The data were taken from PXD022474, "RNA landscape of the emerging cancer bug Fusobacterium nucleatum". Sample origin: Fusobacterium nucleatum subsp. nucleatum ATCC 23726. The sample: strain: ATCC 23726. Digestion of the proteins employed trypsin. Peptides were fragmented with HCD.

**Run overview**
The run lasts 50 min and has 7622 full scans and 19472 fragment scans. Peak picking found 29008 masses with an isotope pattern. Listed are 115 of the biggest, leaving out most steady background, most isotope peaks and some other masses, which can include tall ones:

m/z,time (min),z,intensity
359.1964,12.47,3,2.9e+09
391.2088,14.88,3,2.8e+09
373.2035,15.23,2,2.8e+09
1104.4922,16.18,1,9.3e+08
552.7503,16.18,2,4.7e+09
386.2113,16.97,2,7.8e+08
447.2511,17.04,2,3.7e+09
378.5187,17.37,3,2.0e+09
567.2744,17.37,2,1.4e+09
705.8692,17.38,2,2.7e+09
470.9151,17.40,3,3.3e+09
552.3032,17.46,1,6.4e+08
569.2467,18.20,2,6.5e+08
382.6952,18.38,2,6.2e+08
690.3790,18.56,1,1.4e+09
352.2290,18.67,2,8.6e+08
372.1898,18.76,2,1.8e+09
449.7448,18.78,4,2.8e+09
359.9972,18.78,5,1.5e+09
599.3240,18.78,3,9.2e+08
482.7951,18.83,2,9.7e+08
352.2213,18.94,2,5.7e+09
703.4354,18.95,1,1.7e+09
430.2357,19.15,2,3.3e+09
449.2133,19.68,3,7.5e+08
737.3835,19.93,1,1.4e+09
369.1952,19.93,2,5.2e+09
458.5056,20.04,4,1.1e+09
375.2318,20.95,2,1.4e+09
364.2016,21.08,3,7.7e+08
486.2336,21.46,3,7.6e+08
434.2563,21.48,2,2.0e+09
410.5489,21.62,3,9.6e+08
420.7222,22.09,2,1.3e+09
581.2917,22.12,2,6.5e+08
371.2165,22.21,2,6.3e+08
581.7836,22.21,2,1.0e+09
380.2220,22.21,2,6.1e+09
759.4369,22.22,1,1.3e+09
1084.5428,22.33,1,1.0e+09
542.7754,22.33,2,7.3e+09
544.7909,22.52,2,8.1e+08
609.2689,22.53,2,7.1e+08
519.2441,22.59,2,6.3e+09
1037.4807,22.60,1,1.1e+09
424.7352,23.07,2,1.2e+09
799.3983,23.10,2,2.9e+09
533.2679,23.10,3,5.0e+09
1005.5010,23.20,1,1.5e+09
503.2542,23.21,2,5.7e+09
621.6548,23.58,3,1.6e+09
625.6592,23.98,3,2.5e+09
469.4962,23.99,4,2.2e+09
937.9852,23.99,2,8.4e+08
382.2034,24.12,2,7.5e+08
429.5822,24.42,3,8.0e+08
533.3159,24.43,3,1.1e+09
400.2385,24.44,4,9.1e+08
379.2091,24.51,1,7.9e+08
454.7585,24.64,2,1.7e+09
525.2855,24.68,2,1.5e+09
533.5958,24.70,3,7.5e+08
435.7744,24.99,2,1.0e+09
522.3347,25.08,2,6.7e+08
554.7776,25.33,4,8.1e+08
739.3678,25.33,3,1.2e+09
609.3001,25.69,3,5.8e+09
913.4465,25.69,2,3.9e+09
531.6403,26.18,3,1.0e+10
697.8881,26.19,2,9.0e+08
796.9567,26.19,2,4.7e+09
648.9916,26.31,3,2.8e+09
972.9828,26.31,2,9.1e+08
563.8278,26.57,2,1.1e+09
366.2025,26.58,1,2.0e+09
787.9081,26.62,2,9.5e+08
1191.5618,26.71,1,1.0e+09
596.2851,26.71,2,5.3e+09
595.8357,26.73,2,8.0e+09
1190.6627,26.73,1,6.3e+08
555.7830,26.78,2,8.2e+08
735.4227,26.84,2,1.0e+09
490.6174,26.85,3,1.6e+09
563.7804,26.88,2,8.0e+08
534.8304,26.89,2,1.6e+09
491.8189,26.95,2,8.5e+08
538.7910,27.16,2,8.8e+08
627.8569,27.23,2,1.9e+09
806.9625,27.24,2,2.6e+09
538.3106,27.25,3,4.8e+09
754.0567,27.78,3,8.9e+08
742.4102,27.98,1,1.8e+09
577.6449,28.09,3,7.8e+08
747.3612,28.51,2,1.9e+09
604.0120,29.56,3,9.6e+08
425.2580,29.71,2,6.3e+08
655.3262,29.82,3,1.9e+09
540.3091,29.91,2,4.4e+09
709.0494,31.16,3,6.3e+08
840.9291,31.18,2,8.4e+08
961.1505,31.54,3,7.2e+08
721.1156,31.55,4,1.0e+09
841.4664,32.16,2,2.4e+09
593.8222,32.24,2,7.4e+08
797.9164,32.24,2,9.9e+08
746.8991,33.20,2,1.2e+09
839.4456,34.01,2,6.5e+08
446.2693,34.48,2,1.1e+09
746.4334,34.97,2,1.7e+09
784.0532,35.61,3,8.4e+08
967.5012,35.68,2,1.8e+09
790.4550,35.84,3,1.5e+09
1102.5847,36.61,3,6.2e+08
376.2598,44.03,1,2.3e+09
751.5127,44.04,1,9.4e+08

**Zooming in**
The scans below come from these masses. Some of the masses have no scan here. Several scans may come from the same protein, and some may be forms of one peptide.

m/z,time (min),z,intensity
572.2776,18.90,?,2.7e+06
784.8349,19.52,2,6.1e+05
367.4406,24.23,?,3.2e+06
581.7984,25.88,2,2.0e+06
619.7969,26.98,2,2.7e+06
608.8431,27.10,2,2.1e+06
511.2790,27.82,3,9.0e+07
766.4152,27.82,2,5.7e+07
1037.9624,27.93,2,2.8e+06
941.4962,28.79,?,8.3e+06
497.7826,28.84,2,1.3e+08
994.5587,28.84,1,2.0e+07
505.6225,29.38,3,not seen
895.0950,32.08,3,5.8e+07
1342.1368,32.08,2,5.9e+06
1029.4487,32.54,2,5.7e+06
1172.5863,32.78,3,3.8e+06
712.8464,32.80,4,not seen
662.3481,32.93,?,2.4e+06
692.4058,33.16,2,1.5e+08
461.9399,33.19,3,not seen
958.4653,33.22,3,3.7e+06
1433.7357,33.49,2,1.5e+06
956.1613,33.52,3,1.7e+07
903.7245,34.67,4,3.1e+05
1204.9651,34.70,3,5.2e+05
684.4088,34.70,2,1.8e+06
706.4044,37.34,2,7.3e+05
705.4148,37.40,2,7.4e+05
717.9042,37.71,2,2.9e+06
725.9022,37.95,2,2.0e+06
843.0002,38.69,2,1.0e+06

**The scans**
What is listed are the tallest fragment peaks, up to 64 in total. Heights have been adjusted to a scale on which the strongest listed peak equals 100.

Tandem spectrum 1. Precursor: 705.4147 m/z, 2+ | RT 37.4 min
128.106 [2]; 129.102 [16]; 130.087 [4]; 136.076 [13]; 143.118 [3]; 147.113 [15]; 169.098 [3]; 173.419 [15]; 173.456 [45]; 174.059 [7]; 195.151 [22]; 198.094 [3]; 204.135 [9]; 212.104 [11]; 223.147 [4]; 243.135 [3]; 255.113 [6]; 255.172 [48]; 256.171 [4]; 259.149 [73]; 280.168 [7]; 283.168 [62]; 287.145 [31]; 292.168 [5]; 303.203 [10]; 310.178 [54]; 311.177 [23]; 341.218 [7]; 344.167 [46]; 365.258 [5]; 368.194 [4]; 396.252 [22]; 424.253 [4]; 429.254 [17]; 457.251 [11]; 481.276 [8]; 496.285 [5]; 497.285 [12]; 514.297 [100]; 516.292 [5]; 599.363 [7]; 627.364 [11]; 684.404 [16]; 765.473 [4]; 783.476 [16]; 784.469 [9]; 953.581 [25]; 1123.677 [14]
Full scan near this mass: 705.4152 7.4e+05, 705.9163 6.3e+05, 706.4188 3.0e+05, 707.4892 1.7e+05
What each peak is:
y1-H2O	129.102
y1-NH3	130.087
y1	147.113
b1	174.059
y2	204.135
internal PN	212.104
a2	259.149
b2	287.145
y3	303.203
internal IGIG	341.218
b3	344.167
internal PNVG	368.194
a4	429.254
b4	457.251
y5	514.297
a6	599.363
b6	627.364
y7	684.404
y8	783.476
y10	953.581
y12	1123.677
Candidates, best first:
#1 [Acetyl]-MIGIGIVGLPNVGK	secure
Protein: Ribosome-binding ATPase YchF (ychF, D5RB30)

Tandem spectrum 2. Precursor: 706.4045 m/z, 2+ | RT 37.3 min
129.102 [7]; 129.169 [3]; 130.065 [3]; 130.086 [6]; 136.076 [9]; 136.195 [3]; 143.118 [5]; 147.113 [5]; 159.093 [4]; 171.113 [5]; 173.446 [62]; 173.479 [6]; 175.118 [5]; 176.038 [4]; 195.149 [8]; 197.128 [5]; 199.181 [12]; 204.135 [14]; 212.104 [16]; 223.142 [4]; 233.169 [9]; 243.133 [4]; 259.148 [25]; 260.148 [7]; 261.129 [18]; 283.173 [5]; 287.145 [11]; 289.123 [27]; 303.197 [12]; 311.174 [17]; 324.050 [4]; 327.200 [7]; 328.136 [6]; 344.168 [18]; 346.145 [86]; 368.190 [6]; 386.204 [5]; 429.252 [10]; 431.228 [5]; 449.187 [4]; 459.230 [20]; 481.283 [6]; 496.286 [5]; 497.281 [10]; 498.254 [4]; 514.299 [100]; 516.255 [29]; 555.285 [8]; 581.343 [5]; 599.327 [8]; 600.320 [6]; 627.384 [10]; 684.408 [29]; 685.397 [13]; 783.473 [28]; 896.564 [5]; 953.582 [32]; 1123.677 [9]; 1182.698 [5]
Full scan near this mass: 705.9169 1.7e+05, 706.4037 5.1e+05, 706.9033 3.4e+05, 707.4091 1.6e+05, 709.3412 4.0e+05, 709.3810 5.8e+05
Compared with scan 1, the neutral mass is about 1.98 Da heavier. Recurring here: scan 1's y1, y2, y5, y7, y8, y10 and y12. Shifted by that mass: that scan's b1 to 176.038, b2 to 289.123, b3 to 346.145, b4 to 459.230.
What each peak is:
y1-H2O	129.102
y1-NH3	130.086
internal IG-CO	143.118
y1	147.113
internal IG	171.113
b1	176.038
y2	204.135
internal PN	212.104
a2	261.129
b2	289.123
internal PNV	311.174
b3-H2O	328.136
b3	346.145
b4	459.230
y5	514.299
b5	516.255
y6	627.384
y7	684.408
y8	783.473
y9	896.564
y10	953.582
y12	1123.677
Candidates, best first:
#1 [Formyl]-M[Oxidation]IGIGIVGLPNVGK	probable
Protein: Ribosome-binding ATPase YchF (ychF, D5RB30)

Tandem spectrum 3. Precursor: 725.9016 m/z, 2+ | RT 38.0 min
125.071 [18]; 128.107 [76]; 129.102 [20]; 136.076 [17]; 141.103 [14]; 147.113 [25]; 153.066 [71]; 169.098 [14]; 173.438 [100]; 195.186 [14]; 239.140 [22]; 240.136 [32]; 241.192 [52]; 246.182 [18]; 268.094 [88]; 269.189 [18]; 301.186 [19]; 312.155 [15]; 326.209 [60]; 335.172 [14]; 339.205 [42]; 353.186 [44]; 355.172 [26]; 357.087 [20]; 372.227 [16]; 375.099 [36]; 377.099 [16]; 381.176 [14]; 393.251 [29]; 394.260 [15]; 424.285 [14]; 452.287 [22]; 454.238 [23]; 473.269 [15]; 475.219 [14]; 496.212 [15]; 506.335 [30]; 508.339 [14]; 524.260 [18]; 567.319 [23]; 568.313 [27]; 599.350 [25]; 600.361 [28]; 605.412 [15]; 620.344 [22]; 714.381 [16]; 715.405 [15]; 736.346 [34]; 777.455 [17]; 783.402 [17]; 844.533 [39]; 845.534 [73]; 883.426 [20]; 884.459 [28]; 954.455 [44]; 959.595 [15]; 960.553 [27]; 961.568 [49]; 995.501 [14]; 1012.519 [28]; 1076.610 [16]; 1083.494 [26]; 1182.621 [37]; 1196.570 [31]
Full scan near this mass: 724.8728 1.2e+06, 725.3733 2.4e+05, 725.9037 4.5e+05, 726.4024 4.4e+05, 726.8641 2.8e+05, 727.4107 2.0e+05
What each peak is:
a1	128.107
y1-H2O	129.102
Imm-Y	136.076
y1	147.113
a2	241.192
b2	269.189
y3	301.186
b3	326.209
y4	372.227
y5	473.269
y6	620.344
y7	783.402
y8	884.459
y9-NH3	995.501
y9	1012.519
y11	1182.621
Candidates, best first:
#1 [Acetyl]-LLGLQTYFTAGPK	favoured
Protein: Ribosome-binding ATPase YchF (ychF, D5RB30), if the peptide is right

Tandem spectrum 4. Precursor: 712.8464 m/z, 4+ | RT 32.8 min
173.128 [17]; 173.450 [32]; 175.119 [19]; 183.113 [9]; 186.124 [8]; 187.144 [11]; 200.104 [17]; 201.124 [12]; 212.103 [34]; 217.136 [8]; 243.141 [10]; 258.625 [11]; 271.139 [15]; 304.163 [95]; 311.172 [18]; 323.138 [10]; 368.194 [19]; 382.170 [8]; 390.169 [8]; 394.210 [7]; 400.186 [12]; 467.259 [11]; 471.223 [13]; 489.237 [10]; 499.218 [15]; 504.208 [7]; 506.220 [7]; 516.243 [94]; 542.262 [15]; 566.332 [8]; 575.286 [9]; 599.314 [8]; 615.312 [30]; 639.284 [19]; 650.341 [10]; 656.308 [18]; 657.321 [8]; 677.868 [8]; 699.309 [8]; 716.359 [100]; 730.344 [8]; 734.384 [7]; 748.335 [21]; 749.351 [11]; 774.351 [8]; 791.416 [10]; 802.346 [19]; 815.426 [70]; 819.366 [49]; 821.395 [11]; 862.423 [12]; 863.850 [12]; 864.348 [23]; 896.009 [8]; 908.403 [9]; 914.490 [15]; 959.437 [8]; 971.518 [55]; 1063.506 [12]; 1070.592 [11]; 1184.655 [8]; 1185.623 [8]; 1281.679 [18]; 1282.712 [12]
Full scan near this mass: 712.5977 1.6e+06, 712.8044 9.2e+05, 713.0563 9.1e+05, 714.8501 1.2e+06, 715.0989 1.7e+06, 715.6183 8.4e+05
What each peak is:
internal VT-CO	173.128
y1	175.119
internal VT-H2O	183.113
b3	200.104
internal VT	201.124
internal PN	212.103
y4 2+	258.625
b4	271.139
y2	304.163
internal PNV	311.172
internal PNVG	368.194
b5-H2O	382.170
b5	400.186
internal PNVGV	467.259
b6	471.223
y4-NH3	499.218
y4	516.243
b7	542.262
internal PNVGVV	566.332
y5	615.312
b8-NH3	639.284
b8	656.308
y6	716.359
internal PFC[Carbamidomethyl]TIE	748.335
b9-NH3	802.346
y7	815.426
b9	819.366
y8	914.490
y9	971.518
y10	1070.592
y12	1281.679
Candidates, best first:
#1 AGAAEAANYPFC[Carbamidomethyl]TIEPNVGVVTVPDER at M+1	secure
Protein: Ribosome-binding ATPase YchF (ychF, D5RB30)

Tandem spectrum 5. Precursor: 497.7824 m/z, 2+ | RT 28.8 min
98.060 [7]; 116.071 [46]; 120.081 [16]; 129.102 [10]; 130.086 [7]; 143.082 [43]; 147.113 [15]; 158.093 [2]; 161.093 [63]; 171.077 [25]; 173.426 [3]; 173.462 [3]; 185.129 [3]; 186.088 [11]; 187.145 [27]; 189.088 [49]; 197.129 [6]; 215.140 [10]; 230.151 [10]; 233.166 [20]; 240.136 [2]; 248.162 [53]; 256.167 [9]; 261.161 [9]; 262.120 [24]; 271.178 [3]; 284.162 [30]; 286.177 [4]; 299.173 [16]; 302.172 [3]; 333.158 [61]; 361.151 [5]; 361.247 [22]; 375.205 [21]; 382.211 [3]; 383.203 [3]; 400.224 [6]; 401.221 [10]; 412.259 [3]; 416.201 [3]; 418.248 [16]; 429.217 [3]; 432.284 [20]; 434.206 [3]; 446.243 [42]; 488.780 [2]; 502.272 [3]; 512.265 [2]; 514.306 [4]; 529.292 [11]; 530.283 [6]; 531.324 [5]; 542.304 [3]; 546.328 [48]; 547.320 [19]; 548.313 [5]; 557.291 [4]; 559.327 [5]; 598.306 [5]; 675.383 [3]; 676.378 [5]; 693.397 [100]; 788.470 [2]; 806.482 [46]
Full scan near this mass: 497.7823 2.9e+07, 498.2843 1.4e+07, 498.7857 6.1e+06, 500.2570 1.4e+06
What each peak is:
Imm-F	120.081
y1-H2O	129.102
y1-NH3	130.086
y1	147.113
internal NA-CO	158.093
a2	161.093
b2-H2O	171.077
internal AI	185.129
internal NA	186.088
internal TL-CO	187.145
b2	189.088
internal TL-H2O	197.129
internal TL	215.140
y2-H2O	230.151
internal LF-CO	233.166
y2	248.162
internal LF	261.161
internal FN	262.120
b3-H2O	284.162
internal AIT	286.177
internal NAI	299.173
b3	302.172
internal FNA	333.158
y3	361.247
internal LFN	375.205
internal NAIT	400.224
y4	432.284
internal LFNA	446.243
p-H2O 2+	488.780
y5	546.328
y6-H2O	675.383
y6	693.397
y7-H2O	788.470
y7	806.482
Candidates, best first:
#1 STLFNAITK	secure
Protein: Ribosome-binding ATPase YchF (ychF, D5RB30)

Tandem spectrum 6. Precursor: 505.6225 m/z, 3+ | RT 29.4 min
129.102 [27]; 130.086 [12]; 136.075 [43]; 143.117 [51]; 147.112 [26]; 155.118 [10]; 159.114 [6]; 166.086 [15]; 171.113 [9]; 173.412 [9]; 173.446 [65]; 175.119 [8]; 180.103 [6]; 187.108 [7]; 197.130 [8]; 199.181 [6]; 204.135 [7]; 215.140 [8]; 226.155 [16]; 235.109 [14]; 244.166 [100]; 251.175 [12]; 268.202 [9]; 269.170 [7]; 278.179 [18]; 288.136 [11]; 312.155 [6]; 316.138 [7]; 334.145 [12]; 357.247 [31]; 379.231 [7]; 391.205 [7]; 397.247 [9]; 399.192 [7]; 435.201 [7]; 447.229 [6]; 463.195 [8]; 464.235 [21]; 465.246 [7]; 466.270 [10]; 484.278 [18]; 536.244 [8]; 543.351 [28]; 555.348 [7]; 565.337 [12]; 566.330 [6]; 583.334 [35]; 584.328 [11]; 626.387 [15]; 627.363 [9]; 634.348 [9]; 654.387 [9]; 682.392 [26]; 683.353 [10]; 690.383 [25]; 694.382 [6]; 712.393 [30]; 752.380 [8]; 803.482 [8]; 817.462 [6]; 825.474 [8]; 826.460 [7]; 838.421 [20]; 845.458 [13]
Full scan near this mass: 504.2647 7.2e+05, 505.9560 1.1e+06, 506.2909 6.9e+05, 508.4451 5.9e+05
What each peak is:
y1-H2O	129.102
y1-NH3	130.086
y1	147.112
y2-H2O	226.155
y2	244.166
b2-NH3	251.175
b2	268.202
internal M[Oxidation]SV	334.145
y3	357.247
b3-H2O	379.231
b3	397.247
internal LM[Oxidation]SV	447.229
b4-H2O	466.270
b4	484.278
y5	543.351
a5	555.348
b5-H2O	565.337
b5	583.334
y6-CH4SO	626.387
y6	690.383
b6-H2O	694.382
b6	712.393
y7	803.482
b7	825.474
Candidates, best first:
#1 [Delta:H(2)C(2)]-IKESVELM[Oxidation]SVLPK	probable
Protein: Ribosome-binding ATPase YchF (ychF, D5RB30)

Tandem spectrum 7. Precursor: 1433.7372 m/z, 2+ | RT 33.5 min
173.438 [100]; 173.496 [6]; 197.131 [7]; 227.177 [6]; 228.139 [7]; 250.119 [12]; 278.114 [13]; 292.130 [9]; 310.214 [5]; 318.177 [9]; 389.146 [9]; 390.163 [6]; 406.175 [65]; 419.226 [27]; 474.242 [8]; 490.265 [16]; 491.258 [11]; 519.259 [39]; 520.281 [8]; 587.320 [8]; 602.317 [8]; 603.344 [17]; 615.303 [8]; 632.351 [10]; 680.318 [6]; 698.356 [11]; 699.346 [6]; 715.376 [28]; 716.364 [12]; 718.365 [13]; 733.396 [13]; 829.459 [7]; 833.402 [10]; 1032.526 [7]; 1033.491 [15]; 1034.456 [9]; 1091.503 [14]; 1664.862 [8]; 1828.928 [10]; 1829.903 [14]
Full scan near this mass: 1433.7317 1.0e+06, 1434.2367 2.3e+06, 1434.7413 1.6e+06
What each peak is:
internal LL	227.177
a2	250.119
b2	278.114
internal YQ	292.130
y3	318.177
b3-NH3	389.146
b3	406.175
y4	419.226
y5	490.265
b4	519.259
y6	603.344
b5	632.351
b6-H2O	715.376
b6-NH3	716.364
y7	718.365
b6	733.396
b7-NH3	829.459
y8	833.402
y10	1033.491
Candidates, best first:
#1 NYQLLTLKPM[Oxidation]IFAANVAEDDLATGNK	probable
Protein: Ribosome-binding ATPase YchF (ychF, D5RB30)

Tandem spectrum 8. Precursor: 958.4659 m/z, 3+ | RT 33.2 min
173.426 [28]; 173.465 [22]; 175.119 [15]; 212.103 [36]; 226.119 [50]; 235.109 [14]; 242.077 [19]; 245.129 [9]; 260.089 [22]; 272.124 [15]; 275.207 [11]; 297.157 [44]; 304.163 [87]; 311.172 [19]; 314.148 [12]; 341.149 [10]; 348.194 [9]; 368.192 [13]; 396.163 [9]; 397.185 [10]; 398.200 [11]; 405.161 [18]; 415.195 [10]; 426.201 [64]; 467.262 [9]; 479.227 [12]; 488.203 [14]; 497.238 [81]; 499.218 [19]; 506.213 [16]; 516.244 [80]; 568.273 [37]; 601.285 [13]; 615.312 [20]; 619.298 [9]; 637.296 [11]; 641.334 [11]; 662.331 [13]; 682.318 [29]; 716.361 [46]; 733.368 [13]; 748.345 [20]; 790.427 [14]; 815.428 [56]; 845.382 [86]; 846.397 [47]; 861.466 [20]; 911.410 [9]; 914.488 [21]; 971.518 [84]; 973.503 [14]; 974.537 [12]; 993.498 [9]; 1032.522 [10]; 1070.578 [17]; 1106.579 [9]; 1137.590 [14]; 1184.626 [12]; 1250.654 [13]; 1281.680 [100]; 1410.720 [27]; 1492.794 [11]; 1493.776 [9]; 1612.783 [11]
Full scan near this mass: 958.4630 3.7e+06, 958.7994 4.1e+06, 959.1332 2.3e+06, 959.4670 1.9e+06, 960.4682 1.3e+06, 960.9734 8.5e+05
What each peak is:
y1	175.119
internal PN	212.103
b3	226.119
internal PF	245.129
internal AAE	272.124
b4	297.157
y2	304.163
internal PNV	311.172
internal EPN	341.149
internal PNVG	368.192
internal PFC[Carbamidomethyl]	405.161
b5	426.201
internal PNVGV	467.262
b6-H2O	479.227
b6	497.238
y4-NH3	499.218
y4	516.244
b7	568.273
y5	615.312
b8	682.318
y6	716.361
y7	815.428
b9	845.382
y8	914.488
y9	971.518
y10	1070.578
y11	1184.626
y12	1281.680
y13	1410.720
Candidates, best first:
#1 [Delta:H(2)C(2)]-AGAAEAANYPFC[Carbamidomethyl]TIEPNVGVVTVPDER	probable
Protein: Ribosome-binding ATPase YchF (ychF, D5RB30)

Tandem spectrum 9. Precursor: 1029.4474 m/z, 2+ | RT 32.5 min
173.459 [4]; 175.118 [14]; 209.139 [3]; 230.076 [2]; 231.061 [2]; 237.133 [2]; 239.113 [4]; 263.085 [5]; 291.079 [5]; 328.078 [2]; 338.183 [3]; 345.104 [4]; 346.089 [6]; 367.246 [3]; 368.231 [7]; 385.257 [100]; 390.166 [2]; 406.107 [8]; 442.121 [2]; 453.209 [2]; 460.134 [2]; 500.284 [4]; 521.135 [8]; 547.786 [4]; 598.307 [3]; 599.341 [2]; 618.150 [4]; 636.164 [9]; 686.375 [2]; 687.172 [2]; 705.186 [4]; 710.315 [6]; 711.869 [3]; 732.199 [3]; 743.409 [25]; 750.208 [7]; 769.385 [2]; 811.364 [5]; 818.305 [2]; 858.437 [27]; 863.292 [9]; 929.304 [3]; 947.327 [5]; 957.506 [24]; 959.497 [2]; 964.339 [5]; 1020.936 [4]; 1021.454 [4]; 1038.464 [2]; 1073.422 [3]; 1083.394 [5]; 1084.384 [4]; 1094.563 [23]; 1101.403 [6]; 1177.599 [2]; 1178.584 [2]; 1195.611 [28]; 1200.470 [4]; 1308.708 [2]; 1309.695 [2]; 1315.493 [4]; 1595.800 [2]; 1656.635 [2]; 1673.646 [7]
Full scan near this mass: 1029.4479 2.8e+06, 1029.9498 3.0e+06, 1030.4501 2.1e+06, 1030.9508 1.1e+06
What each peak is:
y1	175.118
internal DN	230.076
internal DD	231.061
internal TH	239.113
a2	263.085
b2	291.079
internal THV	338.183
internal DDN	345.104
internal DDD	346.089
y3-H2O	367.246
y3-NH3	368.231
y3	385.257
b3	406.107
internal THVD	453.209
internal DDDN	460.134
y4	500.284
b4	521.135
y10 2+	547.786
y11 2+	598.307
b5-H2O	618.150
b5	636.164
y13 2+	711.869
b6-H2O	732.199
y7	743.409
b6	750.208
y14 2+	769.385
y8	858.437
b7	863.292
y9	957.506
b8	964.339
p-NH3 2+	1020.936
b9-H2O	1083.394
b9-NH3	1084.384
y10	1094.563
b9	1101.403
y11-H2O	1177.599
y11-NH3	1178.584
y11	1195.611
b10	1200.470
y12	1308.708
b11	1315.493
b15-NH3	1656.635
b15	1673.646
Candidates, best first:
#1 C[Pyro-carbamidomethyl]FDDDNITHVDGSVDPLR	favoured
Protein: Ribosome-binding ATPase YchF (ychF, D5RB30), if the peptide is right

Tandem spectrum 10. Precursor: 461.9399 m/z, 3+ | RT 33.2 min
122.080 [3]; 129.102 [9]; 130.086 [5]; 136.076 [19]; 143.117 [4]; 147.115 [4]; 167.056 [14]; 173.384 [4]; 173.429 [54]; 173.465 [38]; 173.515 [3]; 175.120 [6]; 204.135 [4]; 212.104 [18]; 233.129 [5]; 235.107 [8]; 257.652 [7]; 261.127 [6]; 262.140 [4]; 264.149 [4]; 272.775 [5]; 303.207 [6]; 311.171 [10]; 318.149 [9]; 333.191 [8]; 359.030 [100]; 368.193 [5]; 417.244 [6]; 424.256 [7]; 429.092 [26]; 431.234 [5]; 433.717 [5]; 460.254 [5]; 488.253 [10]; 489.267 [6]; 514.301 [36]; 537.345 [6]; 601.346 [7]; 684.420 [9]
Against scan 2, the neutral mass is about 28.00 Da lighter. Recurring here: scan 2's y1, y2 and y5. Shifted by that mass: that scan's b2 to 261.127, b3 to 318.149, b4 to 431.234, b5 to 488.253.
What each peak is:
y1-H2O	129.102
y1-NH3	130.086
y1	147.115
y2	204.135
a2	233.129
y5 2+	257.652
b2	261.127
y3	303.207
internal PNV	311.171
b3	318.149
internal PNVG	368.193
y4	417.244
b5-CH4SO	424.256
b4	431.234
b5	488.253
y5	514.301
b6-CH4SO	537.345
b6	601.346
Candidates, best first:
#1 M[Oxidation]IGIGIVGLPNVGK	secure
Protein: Ribosome-binding ATPase YchF (ychF, D5RB30)

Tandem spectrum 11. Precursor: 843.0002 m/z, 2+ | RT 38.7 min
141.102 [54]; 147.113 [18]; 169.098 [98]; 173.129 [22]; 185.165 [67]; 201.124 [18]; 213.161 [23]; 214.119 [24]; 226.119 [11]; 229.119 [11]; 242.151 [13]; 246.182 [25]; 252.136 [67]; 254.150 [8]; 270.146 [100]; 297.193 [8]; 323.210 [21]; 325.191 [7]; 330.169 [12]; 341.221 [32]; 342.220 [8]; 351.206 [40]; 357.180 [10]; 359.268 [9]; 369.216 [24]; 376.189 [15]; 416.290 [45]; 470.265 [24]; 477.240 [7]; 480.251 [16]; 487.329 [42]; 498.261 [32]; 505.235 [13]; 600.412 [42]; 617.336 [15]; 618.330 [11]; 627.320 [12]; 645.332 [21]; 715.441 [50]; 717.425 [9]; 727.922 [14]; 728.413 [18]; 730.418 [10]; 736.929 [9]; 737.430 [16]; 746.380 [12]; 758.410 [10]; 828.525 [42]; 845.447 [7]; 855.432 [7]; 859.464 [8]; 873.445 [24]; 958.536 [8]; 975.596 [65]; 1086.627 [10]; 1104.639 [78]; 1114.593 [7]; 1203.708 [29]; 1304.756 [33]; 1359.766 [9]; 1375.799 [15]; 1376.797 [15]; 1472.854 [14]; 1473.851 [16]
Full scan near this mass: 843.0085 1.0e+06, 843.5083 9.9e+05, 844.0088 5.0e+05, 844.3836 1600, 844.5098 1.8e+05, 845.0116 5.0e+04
What each peak is:
internal PA-CO	141.102
y1	147.113
internal PA	169.098
internal TV-CO	173.129
a2	185.165
internal TV	201.124
b2	213.161
internal VE	229.119
internal IAG	242.151
y2	246.182
internal PAT-H2O	252.136
internal PAT	270.146
internal TVE	330.169
internal AGLV	341.221
internal DIAG	357.180
y3	359.268
internal VPAT	369.216
internal VEF	376.189
y4	416.290
internal TVEF	477.240
y5	487.329
internal PATVE	498.261
internal EFID	505.235
y6	600.412
internal PATVEF	645.332
y7	715.441
y14-H2O 2+	727.922
y14-NH3 2+	728.413
y14 2+	736.929
y14 2+ isotope	737.430
y8	828.525
y9	975.596
y10-H2O	1086.627
y10	1104.639
y11	1203.708
y12	1304.756
y13	1375.799
y13 isotope	1376.797
y14	1472.854
y14 isotope	1473.851
Candidates, best first:
#1 IVPATVEFIDIAGLVK	secure
Protein: Ribosome-binding ATPase YchF (ychF, D5RB30)

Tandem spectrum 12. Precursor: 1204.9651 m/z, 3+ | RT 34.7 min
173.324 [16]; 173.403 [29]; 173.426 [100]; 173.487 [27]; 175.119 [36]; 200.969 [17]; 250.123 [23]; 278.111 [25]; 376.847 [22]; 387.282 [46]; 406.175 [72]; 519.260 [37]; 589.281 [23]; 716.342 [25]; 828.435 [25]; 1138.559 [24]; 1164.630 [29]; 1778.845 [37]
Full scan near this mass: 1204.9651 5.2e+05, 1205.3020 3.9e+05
What each peak is:
y1	175.119
a2	250.123
b2	278.111
b3	406.175
b4	519.260
y10	1164.630
Candidates, best first:
#1 NYQLLTLKPM[Oxidation]IFAANVAEDDLATGNKYVDLVR at M+1	uncertain
Protein: Ribosome-binding ATPase YchF (ychF, D5RB30), if the peptide is right

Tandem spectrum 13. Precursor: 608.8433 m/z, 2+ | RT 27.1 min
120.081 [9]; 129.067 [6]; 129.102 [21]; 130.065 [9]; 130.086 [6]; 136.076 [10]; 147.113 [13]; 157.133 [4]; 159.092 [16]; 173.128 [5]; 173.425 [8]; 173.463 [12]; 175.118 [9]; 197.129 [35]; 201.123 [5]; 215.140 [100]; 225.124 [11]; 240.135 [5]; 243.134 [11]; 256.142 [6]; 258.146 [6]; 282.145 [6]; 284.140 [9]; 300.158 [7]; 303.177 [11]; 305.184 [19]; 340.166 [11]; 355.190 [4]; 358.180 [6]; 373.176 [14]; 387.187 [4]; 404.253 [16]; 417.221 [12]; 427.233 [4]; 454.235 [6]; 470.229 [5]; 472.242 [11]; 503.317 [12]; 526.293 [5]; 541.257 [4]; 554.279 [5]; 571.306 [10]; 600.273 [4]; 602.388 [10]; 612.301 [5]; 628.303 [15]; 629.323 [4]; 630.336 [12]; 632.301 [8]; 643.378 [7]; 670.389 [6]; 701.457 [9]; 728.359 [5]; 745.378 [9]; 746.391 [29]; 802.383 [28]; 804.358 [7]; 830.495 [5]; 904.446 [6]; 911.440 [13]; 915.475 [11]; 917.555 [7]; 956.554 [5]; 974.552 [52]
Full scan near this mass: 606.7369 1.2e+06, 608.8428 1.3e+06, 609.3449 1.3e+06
What each peak is:
y1-H2O	129.102
y1-NH3	130.086
y1	147.113
y2-NH3	201.123
a2	215.140
b2-H2O	225.124
internal IGS-H2O	240.135
b2	243.134
internal IGS	258.146
b3-H2O	282.145
b3	300.158
y3	305.184
b4	387.187
y4	404.253
y5	503.317
y6	602.388
y7	701.457
y8	830.495
y10-H2O	956.554
y10	974.552
Candidates, best first:
#1 [Acetyl]-SIGSEVVVVSAK	favoured
Protein: Ribosome-binding ATPase YchF (ychF, D5RB30), if the peptide is right

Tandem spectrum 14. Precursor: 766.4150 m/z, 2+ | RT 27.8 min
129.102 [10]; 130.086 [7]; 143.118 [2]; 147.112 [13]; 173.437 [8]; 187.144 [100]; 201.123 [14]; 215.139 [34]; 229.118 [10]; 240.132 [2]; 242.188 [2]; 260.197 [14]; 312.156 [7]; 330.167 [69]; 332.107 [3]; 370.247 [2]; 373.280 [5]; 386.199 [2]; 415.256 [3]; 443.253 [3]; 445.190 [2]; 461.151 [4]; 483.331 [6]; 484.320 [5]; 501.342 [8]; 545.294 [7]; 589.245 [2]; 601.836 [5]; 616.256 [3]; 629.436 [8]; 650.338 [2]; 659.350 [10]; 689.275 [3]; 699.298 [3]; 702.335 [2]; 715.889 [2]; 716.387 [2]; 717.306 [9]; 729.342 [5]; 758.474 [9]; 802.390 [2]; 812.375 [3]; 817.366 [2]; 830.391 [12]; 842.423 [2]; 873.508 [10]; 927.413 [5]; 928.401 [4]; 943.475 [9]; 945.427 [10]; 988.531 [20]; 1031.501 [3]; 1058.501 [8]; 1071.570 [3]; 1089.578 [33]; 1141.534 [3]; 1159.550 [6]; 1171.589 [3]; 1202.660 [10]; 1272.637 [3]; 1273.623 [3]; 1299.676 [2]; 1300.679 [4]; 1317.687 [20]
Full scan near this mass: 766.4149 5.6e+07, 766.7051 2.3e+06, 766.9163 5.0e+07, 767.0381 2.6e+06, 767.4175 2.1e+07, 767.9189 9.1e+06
What each peak is:
y1-H2O	129.102
y1-NH3	130.086
y1	147.112
a2	187.144
internal LD-CO	201.123
b2	215.139
internal LD	229.118
y2-H2O	242.188
y2	260.197
b3-H2O	312.156
b3	330.167
internal TDD	332.107
internal KQI	370.247
y3	373.280
a4	415.256
b4	443.253
internal TDDE	461.151
y4-H2O	483.331
y4-NH3	484.320
y4	501.342
y9 2+	545.294
y10 2+	601.836
y5	629.436
y11-H2O 2+	650.338
y11 2+	659.350
y12 2+	715.889
y12 2+ isotope	716.387
y6	758.474
y7	873.508
y8	988.531
b9	1031.501
y9-H2O	1071.570
y9	1089.578
b10-H2O	1141.534
b10	1159.550
y10	1202.660
b11	1272.637
y11-H2O	1299.676
y11-NH3	1300.679
y11	1317.687
Candidates, best first:
#1 TLDLTDDEKQILK	secure
Protein: Ribosome-binding ATPase YchF (ychF, D5RB30)

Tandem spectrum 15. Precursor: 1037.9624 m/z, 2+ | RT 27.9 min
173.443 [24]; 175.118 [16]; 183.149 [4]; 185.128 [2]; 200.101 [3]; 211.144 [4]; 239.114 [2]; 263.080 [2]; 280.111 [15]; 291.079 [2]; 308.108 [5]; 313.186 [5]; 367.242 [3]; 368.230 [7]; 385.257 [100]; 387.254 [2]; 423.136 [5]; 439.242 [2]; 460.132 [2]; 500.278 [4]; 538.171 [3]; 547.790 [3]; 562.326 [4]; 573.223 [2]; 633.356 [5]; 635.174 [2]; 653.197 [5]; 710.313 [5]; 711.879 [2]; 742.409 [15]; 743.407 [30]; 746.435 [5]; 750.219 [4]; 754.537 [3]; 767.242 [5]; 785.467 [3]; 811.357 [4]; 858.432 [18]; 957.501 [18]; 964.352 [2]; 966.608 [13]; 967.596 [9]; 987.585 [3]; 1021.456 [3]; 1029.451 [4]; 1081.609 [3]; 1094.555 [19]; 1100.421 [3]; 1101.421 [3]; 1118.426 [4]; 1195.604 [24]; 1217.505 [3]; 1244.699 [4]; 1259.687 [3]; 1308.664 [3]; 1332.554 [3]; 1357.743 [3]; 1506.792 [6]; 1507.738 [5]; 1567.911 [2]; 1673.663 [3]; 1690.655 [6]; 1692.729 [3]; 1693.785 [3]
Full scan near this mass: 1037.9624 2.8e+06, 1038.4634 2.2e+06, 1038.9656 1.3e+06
What each peak is:
y1	175.118
internal PL-CO	183.149
internal PL	211.144
internal TH	239.114
a2	280.111
b2	308.108
y3-NH3	368.230
y3	385.257
b3	423.136
internal DDDN	460.132
y4	500.278
b4	538.171
y10 2+	547.790
b5-H2O	635.174
b5	653.197
y13 2+	711.879
y7	743.407
b6	767.242
y8	858.432
y9	957.501
b8-NH3	964.352
p-NH3 2+	1029.451
y10	1094.555
b9-H2O	1100.421
b9-H2O isotope	1101.421
b9	1118.426
y11	1195.604
b10	1217.505
b15-NH3	1673.663
b15	1690.655
Candidates, best first:
#1 C[Carbamidomethyl]FDDDNITHVDGSVDPLR	secure
Protein: Ribosome-binding ATPase YchF (ychF, D5RB30)

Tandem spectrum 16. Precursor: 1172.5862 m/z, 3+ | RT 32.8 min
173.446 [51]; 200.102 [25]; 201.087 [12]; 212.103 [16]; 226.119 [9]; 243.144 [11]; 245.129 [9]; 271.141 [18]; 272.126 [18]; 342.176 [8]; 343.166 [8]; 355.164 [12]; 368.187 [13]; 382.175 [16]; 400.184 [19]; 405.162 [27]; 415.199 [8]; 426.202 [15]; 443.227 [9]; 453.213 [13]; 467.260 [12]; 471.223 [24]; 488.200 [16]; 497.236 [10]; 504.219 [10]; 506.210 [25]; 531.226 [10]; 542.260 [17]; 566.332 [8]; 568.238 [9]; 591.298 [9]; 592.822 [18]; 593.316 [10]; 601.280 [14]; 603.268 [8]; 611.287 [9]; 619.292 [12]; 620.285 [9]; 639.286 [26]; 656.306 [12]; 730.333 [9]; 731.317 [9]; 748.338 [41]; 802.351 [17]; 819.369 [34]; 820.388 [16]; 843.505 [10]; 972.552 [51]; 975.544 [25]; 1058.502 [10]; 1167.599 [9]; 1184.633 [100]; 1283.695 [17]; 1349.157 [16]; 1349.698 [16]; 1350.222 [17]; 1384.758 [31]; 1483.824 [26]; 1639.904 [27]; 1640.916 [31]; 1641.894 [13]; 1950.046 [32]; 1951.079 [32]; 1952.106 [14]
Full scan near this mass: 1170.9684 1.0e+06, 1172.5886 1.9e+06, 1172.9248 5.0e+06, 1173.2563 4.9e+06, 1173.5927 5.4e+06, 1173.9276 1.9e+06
What each peak is:
b3	200.102
internal AE	201.087
internal PN	212.103
internal PF	245.129
b4	271.141
internal AAE	272.126
internal AAEA	343.166
b5-H2O	382.175
b5	400.184
internal PFC[Carbamidomethyl]	405.162
a6	443.227
b6-H2O	453.213
internal PNVGV	467.260
b6	471.223
internal PFC[Carbamidomethyl]T	506.210
b7	542.260
internal PNVGVV	566.332
y10 2+	592.822
internal PFC[Carbamidomethyl]TI	619.292
b8	656.306
internal PFC[Carbamidomethyl]TIE	748.338
b9-NH3	802.351
b9	819.369
y7	843.505
y8	972.552
y18 2+	975.544
y10-NH3	1167.599
y10	1184.633
y11	1283.695
y12	1384.758
y13	1483.824
y15	1639.904
y15 isotope	1640.916
y18	1950.046
Candidates, best first:
#1 AGAAEAANYPFC[Carbamidomethyl]TIEPNVGVVTVPDERLNELAK	probable
Protein: Ribosome-binding ATPase YchF (ychF, D5RB30)

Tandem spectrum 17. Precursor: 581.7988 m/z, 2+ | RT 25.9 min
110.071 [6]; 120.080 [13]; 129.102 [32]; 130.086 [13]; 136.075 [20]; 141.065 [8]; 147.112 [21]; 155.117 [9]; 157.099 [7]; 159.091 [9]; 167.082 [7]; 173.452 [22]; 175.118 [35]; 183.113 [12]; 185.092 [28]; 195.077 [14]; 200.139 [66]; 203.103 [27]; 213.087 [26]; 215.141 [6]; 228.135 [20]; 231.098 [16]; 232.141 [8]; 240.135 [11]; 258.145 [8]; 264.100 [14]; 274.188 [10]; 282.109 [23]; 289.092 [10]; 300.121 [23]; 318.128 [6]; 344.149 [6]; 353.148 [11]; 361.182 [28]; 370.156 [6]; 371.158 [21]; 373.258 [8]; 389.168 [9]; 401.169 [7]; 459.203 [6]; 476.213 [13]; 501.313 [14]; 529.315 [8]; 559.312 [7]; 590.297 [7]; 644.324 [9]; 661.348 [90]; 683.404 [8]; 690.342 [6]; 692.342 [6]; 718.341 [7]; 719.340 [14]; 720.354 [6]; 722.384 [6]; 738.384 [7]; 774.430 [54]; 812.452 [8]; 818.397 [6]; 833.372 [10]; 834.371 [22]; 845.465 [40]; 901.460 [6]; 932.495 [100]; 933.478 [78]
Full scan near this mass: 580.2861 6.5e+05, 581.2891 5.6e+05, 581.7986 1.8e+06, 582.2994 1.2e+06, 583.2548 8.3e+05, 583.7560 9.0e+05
What each peak is:
y1	175.118
internal QV-CO	200.139
a2	203.103
b2-H2O	213.087
internal QV	228.135
b2	231.098
y2	274.188
b3-H2O	300.121
b3	318.128
b4-H2O	371.158
y3	373.258
b4	389.168
y4	501.313
y5-NH3	644.324
y5	661.348
y6	774.430
y7	845.465
y8	932.495
Candidates, best first:
#1 [Acetyl]-STSAIC[Carbamidomethyl]QVVR	probable
Protein: Ribosome-binding ATPase YchF (ychF, D5RB30)

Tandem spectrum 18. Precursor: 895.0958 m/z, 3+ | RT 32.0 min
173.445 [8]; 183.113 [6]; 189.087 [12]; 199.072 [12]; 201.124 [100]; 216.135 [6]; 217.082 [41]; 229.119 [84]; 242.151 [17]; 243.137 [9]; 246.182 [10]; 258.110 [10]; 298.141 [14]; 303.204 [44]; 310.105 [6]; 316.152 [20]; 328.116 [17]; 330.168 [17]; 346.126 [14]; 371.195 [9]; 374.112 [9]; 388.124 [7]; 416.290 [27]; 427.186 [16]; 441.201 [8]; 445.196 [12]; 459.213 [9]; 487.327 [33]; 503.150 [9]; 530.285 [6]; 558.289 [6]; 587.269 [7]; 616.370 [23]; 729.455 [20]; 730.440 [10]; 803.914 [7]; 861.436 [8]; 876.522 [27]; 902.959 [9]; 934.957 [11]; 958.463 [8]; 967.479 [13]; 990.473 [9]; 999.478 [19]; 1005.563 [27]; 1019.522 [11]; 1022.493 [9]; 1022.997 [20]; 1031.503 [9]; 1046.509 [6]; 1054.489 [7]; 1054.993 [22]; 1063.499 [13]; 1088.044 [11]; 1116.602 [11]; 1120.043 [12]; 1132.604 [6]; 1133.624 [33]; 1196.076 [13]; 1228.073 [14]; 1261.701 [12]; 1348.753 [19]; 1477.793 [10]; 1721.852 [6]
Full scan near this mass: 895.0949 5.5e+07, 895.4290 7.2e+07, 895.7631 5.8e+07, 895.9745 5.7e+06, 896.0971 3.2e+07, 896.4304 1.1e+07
What each peak is:
internal ES-CO	189.087
internal ES-H2O	199.072
a2	201.124
internal SK	216.135
internal ES	217.082
b2	229.119
internal LQ	242.151
internal EL	243.137
y2	246.182
internal QE	258.110
b3-H2O	298.141
y3	303.204
b3	316.152
internal ESE-H2O	328.116
internal SEL	330.168
internal ESE	346.126
internal ELQ	371.195
y4	416.290
b4-H2O	427.186
b4	445.196
internal ESEL	459.213
y5	487.327
y6	616.370
y7	729.455
y14 2+	803.914
y15 2+	861.436
y8	876.522
y16-CH4SO 2+	902.959
y16 2+	934.957
y17-CH4SO 2+	967.479
y17-H2O 2+	990.473
y17 2+	999.478
y9	1005.563
y18-CH4SO 2+	1031.503
y18-H2O 2+	1054.489
y18-NH3 2+	1054.993
y18 2+	1063.499
y19-CH4SO 2+	1088.044
y10-NH3	1116.602
y19 2+	1120.043
y10	1133.624
y21 2+	1228.073
y11	1261.701
y12	1348.753
y13	1477.793
y15	1721.852
Candidates, best first:
#1 VESELQEM[Oxidation]DEESKQEFLEALGVK	secure
Protein: Ribosome-binding ATPase YchF (ychF, D5RB30)

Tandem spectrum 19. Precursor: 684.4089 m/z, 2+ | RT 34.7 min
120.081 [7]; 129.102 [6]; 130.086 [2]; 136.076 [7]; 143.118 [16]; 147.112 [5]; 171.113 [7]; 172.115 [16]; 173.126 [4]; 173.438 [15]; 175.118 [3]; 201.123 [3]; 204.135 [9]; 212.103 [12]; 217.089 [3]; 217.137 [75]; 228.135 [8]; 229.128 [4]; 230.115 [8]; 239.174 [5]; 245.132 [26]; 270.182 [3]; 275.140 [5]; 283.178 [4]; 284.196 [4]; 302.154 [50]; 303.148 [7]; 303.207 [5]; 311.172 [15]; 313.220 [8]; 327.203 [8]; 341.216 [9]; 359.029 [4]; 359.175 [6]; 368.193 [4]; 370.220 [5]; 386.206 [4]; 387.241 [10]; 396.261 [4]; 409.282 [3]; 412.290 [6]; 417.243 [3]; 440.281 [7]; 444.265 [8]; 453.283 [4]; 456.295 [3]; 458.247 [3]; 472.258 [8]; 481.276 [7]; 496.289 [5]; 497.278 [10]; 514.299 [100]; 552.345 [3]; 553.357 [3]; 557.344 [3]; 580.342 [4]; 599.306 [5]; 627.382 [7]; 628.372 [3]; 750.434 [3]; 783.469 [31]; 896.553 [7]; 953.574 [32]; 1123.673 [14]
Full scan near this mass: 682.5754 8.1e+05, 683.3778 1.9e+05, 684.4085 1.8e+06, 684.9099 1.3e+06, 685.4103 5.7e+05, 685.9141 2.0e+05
Relative to scan 10, the neutral mass is about 15.99 Da lighter. Recurring here: scan 10's y1, y2, y3, y4 and y5. Shifted by that mass: that scan's b2 to 245.132, b3 to 302.154, b5 to 472.258.
What each peak is:
y1-H2O	129.102
y1-NH3	130.086
internal IG-CO	143.118
y1	147.112
internal IG	171.113
y2	204.135
internal PN	212.103
a2	217.137
internal GIG	228.135
b2	245.132
internal GIV	270.182
internal IGI	284.196
b3	302.154
y3	303.207
internal PNV	311.172
internal GIVG	327.203
internal IGIG	341.216
internal PNVG	368.193
y4	417.243
a5	444.265
b5	472.258
y5-NH3	497.278
y5	514.299
y6	627.382
y8	783.469
y9	896.553
y10	953.574
y12	1123.673
Candidates, best first:
#1 MIGIGIVGLPNVGK	secure
Protein: Ribosome-binding ATPase YchF (ychF, D5RB30)

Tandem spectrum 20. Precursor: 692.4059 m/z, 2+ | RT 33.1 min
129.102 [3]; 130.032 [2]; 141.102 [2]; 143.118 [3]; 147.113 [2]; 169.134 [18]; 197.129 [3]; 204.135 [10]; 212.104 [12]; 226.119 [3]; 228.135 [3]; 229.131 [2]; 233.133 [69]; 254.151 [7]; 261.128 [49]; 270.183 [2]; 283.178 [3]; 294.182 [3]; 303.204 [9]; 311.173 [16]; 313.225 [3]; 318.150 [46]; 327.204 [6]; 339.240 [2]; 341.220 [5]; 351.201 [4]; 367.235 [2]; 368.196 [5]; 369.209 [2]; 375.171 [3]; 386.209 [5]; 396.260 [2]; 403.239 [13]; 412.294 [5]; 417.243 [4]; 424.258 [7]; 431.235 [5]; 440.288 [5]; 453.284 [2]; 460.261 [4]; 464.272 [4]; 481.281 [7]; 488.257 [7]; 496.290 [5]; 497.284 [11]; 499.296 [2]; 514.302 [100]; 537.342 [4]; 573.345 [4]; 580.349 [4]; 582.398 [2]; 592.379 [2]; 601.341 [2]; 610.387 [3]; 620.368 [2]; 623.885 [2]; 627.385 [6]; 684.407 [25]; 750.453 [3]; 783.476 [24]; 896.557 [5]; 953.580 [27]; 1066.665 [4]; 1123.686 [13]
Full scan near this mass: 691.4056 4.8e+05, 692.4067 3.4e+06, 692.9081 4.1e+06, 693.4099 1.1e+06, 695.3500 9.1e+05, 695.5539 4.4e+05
The same neutral mass as scan 10, in a different charge state and at about the same time. Shared peaks include scan 10's b4, b5, b6, y1, y2, y3, y4 and y5.
What each peak is:
y1-H2O	129.102
y1	147.113
b2-CH4SO	197.129
y2	204.135
internal PN	212.104
internal GIG	228.135
a2	233.133
b3-CH4SO	254.151
b2	261.128
internal GIV	270.183
y3	303.204
internal PNV	311.173
b3	318.150
internal GIVG	327.204
internal IGIG	341.220
b4-CH4SO	367.235
internal PNVG	368.196
a4	403.239
y4	417.243
b5-CH4SO	424.258
b4	431.235
a5	460.261
b5	488.257
y5	514.302
b6-CH4SO	537.342
a6	573.345
b6	601.341
y6	627.385
y7	684.407
y8	783.476
y9	896.557
y10	953.580
y11	1066.665
y12	1123.686
Candidates, best first:
#1 M[Oxidation]IGIGIVGLPNVGK	secure
Protein: Ribosome-binding ATPase YchF (ychF, D5RB30)

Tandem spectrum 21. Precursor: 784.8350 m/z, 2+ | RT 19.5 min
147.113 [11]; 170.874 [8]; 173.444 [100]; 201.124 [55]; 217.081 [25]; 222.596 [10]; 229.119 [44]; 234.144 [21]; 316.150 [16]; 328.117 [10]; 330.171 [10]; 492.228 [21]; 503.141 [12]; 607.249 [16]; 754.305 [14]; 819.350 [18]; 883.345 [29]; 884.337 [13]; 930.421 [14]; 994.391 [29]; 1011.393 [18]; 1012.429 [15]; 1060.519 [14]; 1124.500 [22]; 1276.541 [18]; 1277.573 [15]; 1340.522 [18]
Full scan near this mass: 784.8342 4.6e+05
Relative to scan 18, this peptide measures about 1114.61 Da lighter. Recurring here: scan 18's b2 and b3. Moved by the same mass: scan 18's y12 to 234.144 (y2 here), y15 to 607.249 (y5 here).
What each peak is:
y1	147.113
a2	201.124
internal ES	217.081
b2	229.119
y2	234.144
b3	316.150
y4	492.228
y5	607.249
y6	754.305
y7	883.345
y8	1011.393
Candidates, best first:
#1 VESELQEM[Oxidation]DEESK	secure
Protein: Ribosome-binding ATPase YchF (ychF, D5RB30)

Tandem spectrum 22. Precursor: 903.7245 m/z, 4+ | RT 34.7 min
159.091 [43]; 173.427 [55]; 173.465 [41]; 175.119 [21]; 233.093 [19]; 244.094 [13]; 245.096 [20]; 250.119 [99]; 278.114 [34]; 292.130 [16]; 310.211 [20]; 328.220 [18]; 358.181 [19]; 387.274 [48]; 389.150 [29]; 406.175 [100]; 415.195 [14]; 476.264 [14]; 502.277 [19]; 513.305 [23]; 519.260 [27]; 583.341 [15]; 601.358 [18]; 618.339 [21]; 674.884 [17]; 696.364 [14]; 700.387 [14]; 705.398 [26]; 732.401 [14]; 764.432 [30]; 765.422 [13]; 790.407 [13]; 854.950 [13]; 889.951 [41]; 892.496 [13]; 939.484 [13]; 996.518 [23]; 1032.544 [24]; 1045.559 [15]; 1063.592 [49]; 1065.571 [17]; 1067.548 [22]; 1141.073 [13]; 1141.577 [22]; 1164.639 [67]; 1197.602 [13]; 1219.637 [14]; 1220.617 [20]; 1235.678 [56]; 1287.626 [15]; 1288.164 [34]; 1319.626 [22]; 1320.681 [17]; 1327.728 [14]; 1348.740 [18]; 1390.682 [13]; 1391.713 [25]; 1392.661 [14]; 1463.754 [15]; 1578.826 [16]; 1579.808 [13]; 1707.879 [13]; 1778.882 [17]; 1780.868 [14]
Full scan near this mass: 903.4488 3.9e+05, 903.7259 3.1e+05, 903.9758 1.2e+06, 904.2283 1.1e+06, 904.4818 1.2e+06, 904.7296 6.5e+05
Against scan 7, this peptide measures about 745.41 Da heavier. Recurring here: scan 7's b2, b3 and b4. Moved by the same mass: that scan's y3 to 1063.592 (y9 here), y4 to 1164.639 (y10 here), y5 to 1235.678 (y11 here), y6 to 1348.740 (y12 here), y8 to 1578.826 (y14 here).
What each peak is:
y1	175.119
internal PM[Oxidation]	245.096
a2	250.119
b2	278.114
internal YQ	292.130
internal PM[Oxidation]I	358.181
y3	387.274
b3-NH3	389.150
b3	406.175
b4	519.260
y5	601.358
y11 2+	618.339
y12 2+	674.884
y13 2+	732.401
y6	764.432
y16 2+	889.951
y17 2+	939.484
y18 2+	996.518
y9-H2O	1045.559
y9	1063.592
y20 2+	1067.548
y21 2+	1141.073
y21 2+ isotope	1141.577
y10	1164.639
y22 2+	1197.602
y11	1235.678
y12	1348.740
y14	1578.826
y15	1707.879
y16	1778.882
Candidates, best first:
#1 NYQLLTLKPM[Oxidation]IFAANVAEDDLATGNKYVDLVR	secure
Protein: Ribosome-binding ATPase YchF (ychF, D5RB30)

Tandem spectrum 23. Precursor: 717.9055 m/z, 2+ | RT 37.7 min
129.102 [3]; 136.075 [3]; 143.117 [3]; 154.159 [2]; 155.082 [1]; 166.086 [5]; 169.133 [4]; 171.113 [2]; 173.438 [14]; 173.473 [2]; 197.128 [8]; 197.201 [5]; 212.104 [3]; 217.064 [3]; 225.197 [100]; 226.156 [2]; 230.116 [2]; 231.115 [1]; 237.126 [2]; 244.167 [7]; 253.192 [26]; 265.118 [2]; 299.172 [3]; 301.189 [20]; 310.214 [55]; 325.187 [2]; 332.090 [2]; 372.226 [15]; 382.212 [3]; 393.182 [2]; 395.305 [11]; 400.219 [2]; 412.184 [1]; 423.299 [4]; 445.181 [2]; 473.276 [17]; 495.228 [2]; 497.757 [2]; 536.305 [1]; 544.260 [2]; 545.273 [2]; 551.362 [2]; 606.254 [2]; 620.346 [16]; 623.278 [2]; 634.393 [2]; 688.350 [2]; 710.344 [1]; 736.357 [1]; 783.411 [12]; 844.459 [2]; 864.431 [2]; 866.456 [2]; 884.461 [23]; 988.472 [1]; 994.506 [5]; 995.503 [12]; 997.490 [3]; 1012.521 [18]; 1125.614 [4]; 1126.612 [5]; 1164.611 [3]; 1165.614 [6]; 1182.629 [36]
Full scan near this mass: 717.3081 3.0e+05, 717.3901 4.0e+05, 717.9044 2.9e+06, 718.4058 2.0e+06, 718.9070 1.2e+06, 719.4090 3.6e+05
What each peak is:
y1-H2O	129.102
Imm-Y	136.075
internal LG-CO	143.117
internal GP	155.082
internal LG	171.113
internal QT-H2O	212.104
a2	225.197
y2-H2O	226.156
internal QT	230.116
y2	244.167
b2	253.192
internal GLQ	299.172
y3	301.189
b3	310.214
y4	372.226
internal QTY	393.182
a4	395.305
b4	423.299
y5	473.276
y9-H2O 2+	497.757
b5	551.362
y6	620.346
b6-H2O	634.393
y7	783.411
y8-H2O	866.456
y8	884.461
y9-H2O	994.506
y9-NH3	995.503
y9	1012.521
y10	1125.614
y10 isotope	1126.612
y11-H2O	1164.611
y11-NH3	1165.614
y11	1182.629
Candidates, best first:
#1 [Delta:H(2)C(2)]-LLGLQTYFTAGPK	favoured
Protein: Ribosome-binding ATPase YchF (ychF, D5RB30), if the peptide is right

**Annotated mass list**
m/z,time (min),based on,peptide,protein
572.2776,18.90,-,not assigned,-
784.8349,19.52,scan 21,VESELQEM[Oxidation]DEESK,ychF
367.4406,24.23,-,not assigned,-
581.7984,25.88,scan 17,[Acetyl]-STSAIC[Carbamidomethyl]QVVR,ychF
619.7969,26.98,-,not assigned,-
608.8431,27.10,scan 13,[Acetyl]-SIGSEVVVVSAK (uncertain),"ychF, if the peptide is right"
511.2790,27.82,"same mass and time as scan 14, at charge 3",TLDLTDDEKQILK,ychF
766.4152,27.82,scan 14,TLDLTDDEKQILK,ychF
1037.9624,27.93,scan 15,C[Carbamidomethyl]FDDDNITHVDGSVDPLR,ychF
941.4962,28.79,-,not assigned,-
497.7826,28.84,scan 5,STLFNAITK,ychF
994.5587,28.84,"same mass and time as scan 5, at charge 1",STLFNAITK,ychF
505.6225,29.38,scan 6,[Delta:H(2)C(2)]-IKESVELM[Oxidation]SVLPK,ychF
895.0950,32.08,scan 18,VESELQEM[Oxidation]DEESKQEFLEALGVK,ychF
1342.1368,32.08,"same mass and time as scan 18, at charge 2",VESELQEM[Oxidation]DEESKQEFLEALGVK,ychF
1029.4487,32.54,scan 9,C[Pyro-carbamidomethyl]FDDDNITHVDGSVDPLR (uncertain),"ychF, if the peptide is right"
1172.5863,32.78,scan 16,AGAAEAANYPFC[Carbamidomethyl]TIEPNVGVVTVPDERLNELAK,ychF
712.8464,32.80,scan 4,AGAAEAANYPFC[Carbamidomethyl]TIEPNVGVVTVPDER at M+1,ychF
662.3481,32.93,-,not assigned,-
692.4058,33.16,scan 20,M[Oxidation]IGIGIVGLPNVGK,ychF
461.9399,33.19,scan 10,M[Oxidation]IGIGIVGLPNVGK,ychF
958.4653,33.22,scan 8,[Delta:H(2)C(2)]-AGAAEAANYPFC[Carbamidomethyl]TIEPNVGVVTVPDER,ychF
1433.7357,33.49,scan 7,NYQLLTLKPM[Oxidation]IFAANVAEDDLATGNK,ychF
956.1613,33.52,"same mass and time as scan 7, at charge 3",NYQLLTLKPM[Oxidation]IFAANVAEDDLATGNK,ychF
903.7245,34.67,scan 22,NYQLLTLKPM[Oxidation]IFAANVAEDDLATGNKYVDLVR,ychF
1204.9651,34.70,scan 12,NYQLLTLKPM[Oxidation]IFAANVAEDDLATGNKYVDLVR at M+1 (uncertain),"ychF, if the peptide is right"
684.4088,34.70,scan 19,MIGIGIVGLPNVGK,ychF
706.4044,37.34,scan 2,[Formyl]-M[Oxidation]IGIGIVGLPNVGK,ychF
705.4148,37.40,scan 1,[Acetyl]-MIGIGIVGLPNVGK,ychF
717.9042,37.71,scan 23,[Delta:H(2)C(2)]-LLGLQTYFTAGPK (uncertain),"ychF, if the peptide is right"
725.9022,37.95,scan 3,[Acetyl]-LLGLQTYFTAGPK (uncertain),"ychF, if the peptide is right"
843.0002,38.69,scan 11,IVPATVEFIDIAGLVK,ychF

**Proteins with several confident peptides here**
- Scans 1, 2, 4, 5, 6, 7, 8, 10, 11, 14, 15, 16, 17, 18, 19, 20, 21 and 22: 13 peptides of Ribosome-binding ATPase YchF (ychF, D5RB30). These scans cover residues 1-56, 63-78, 96-123, 155-167, 180-224 and 241-263 of its 364 residues. Scans 3, 9, 12, 13 and 23 may belong here too.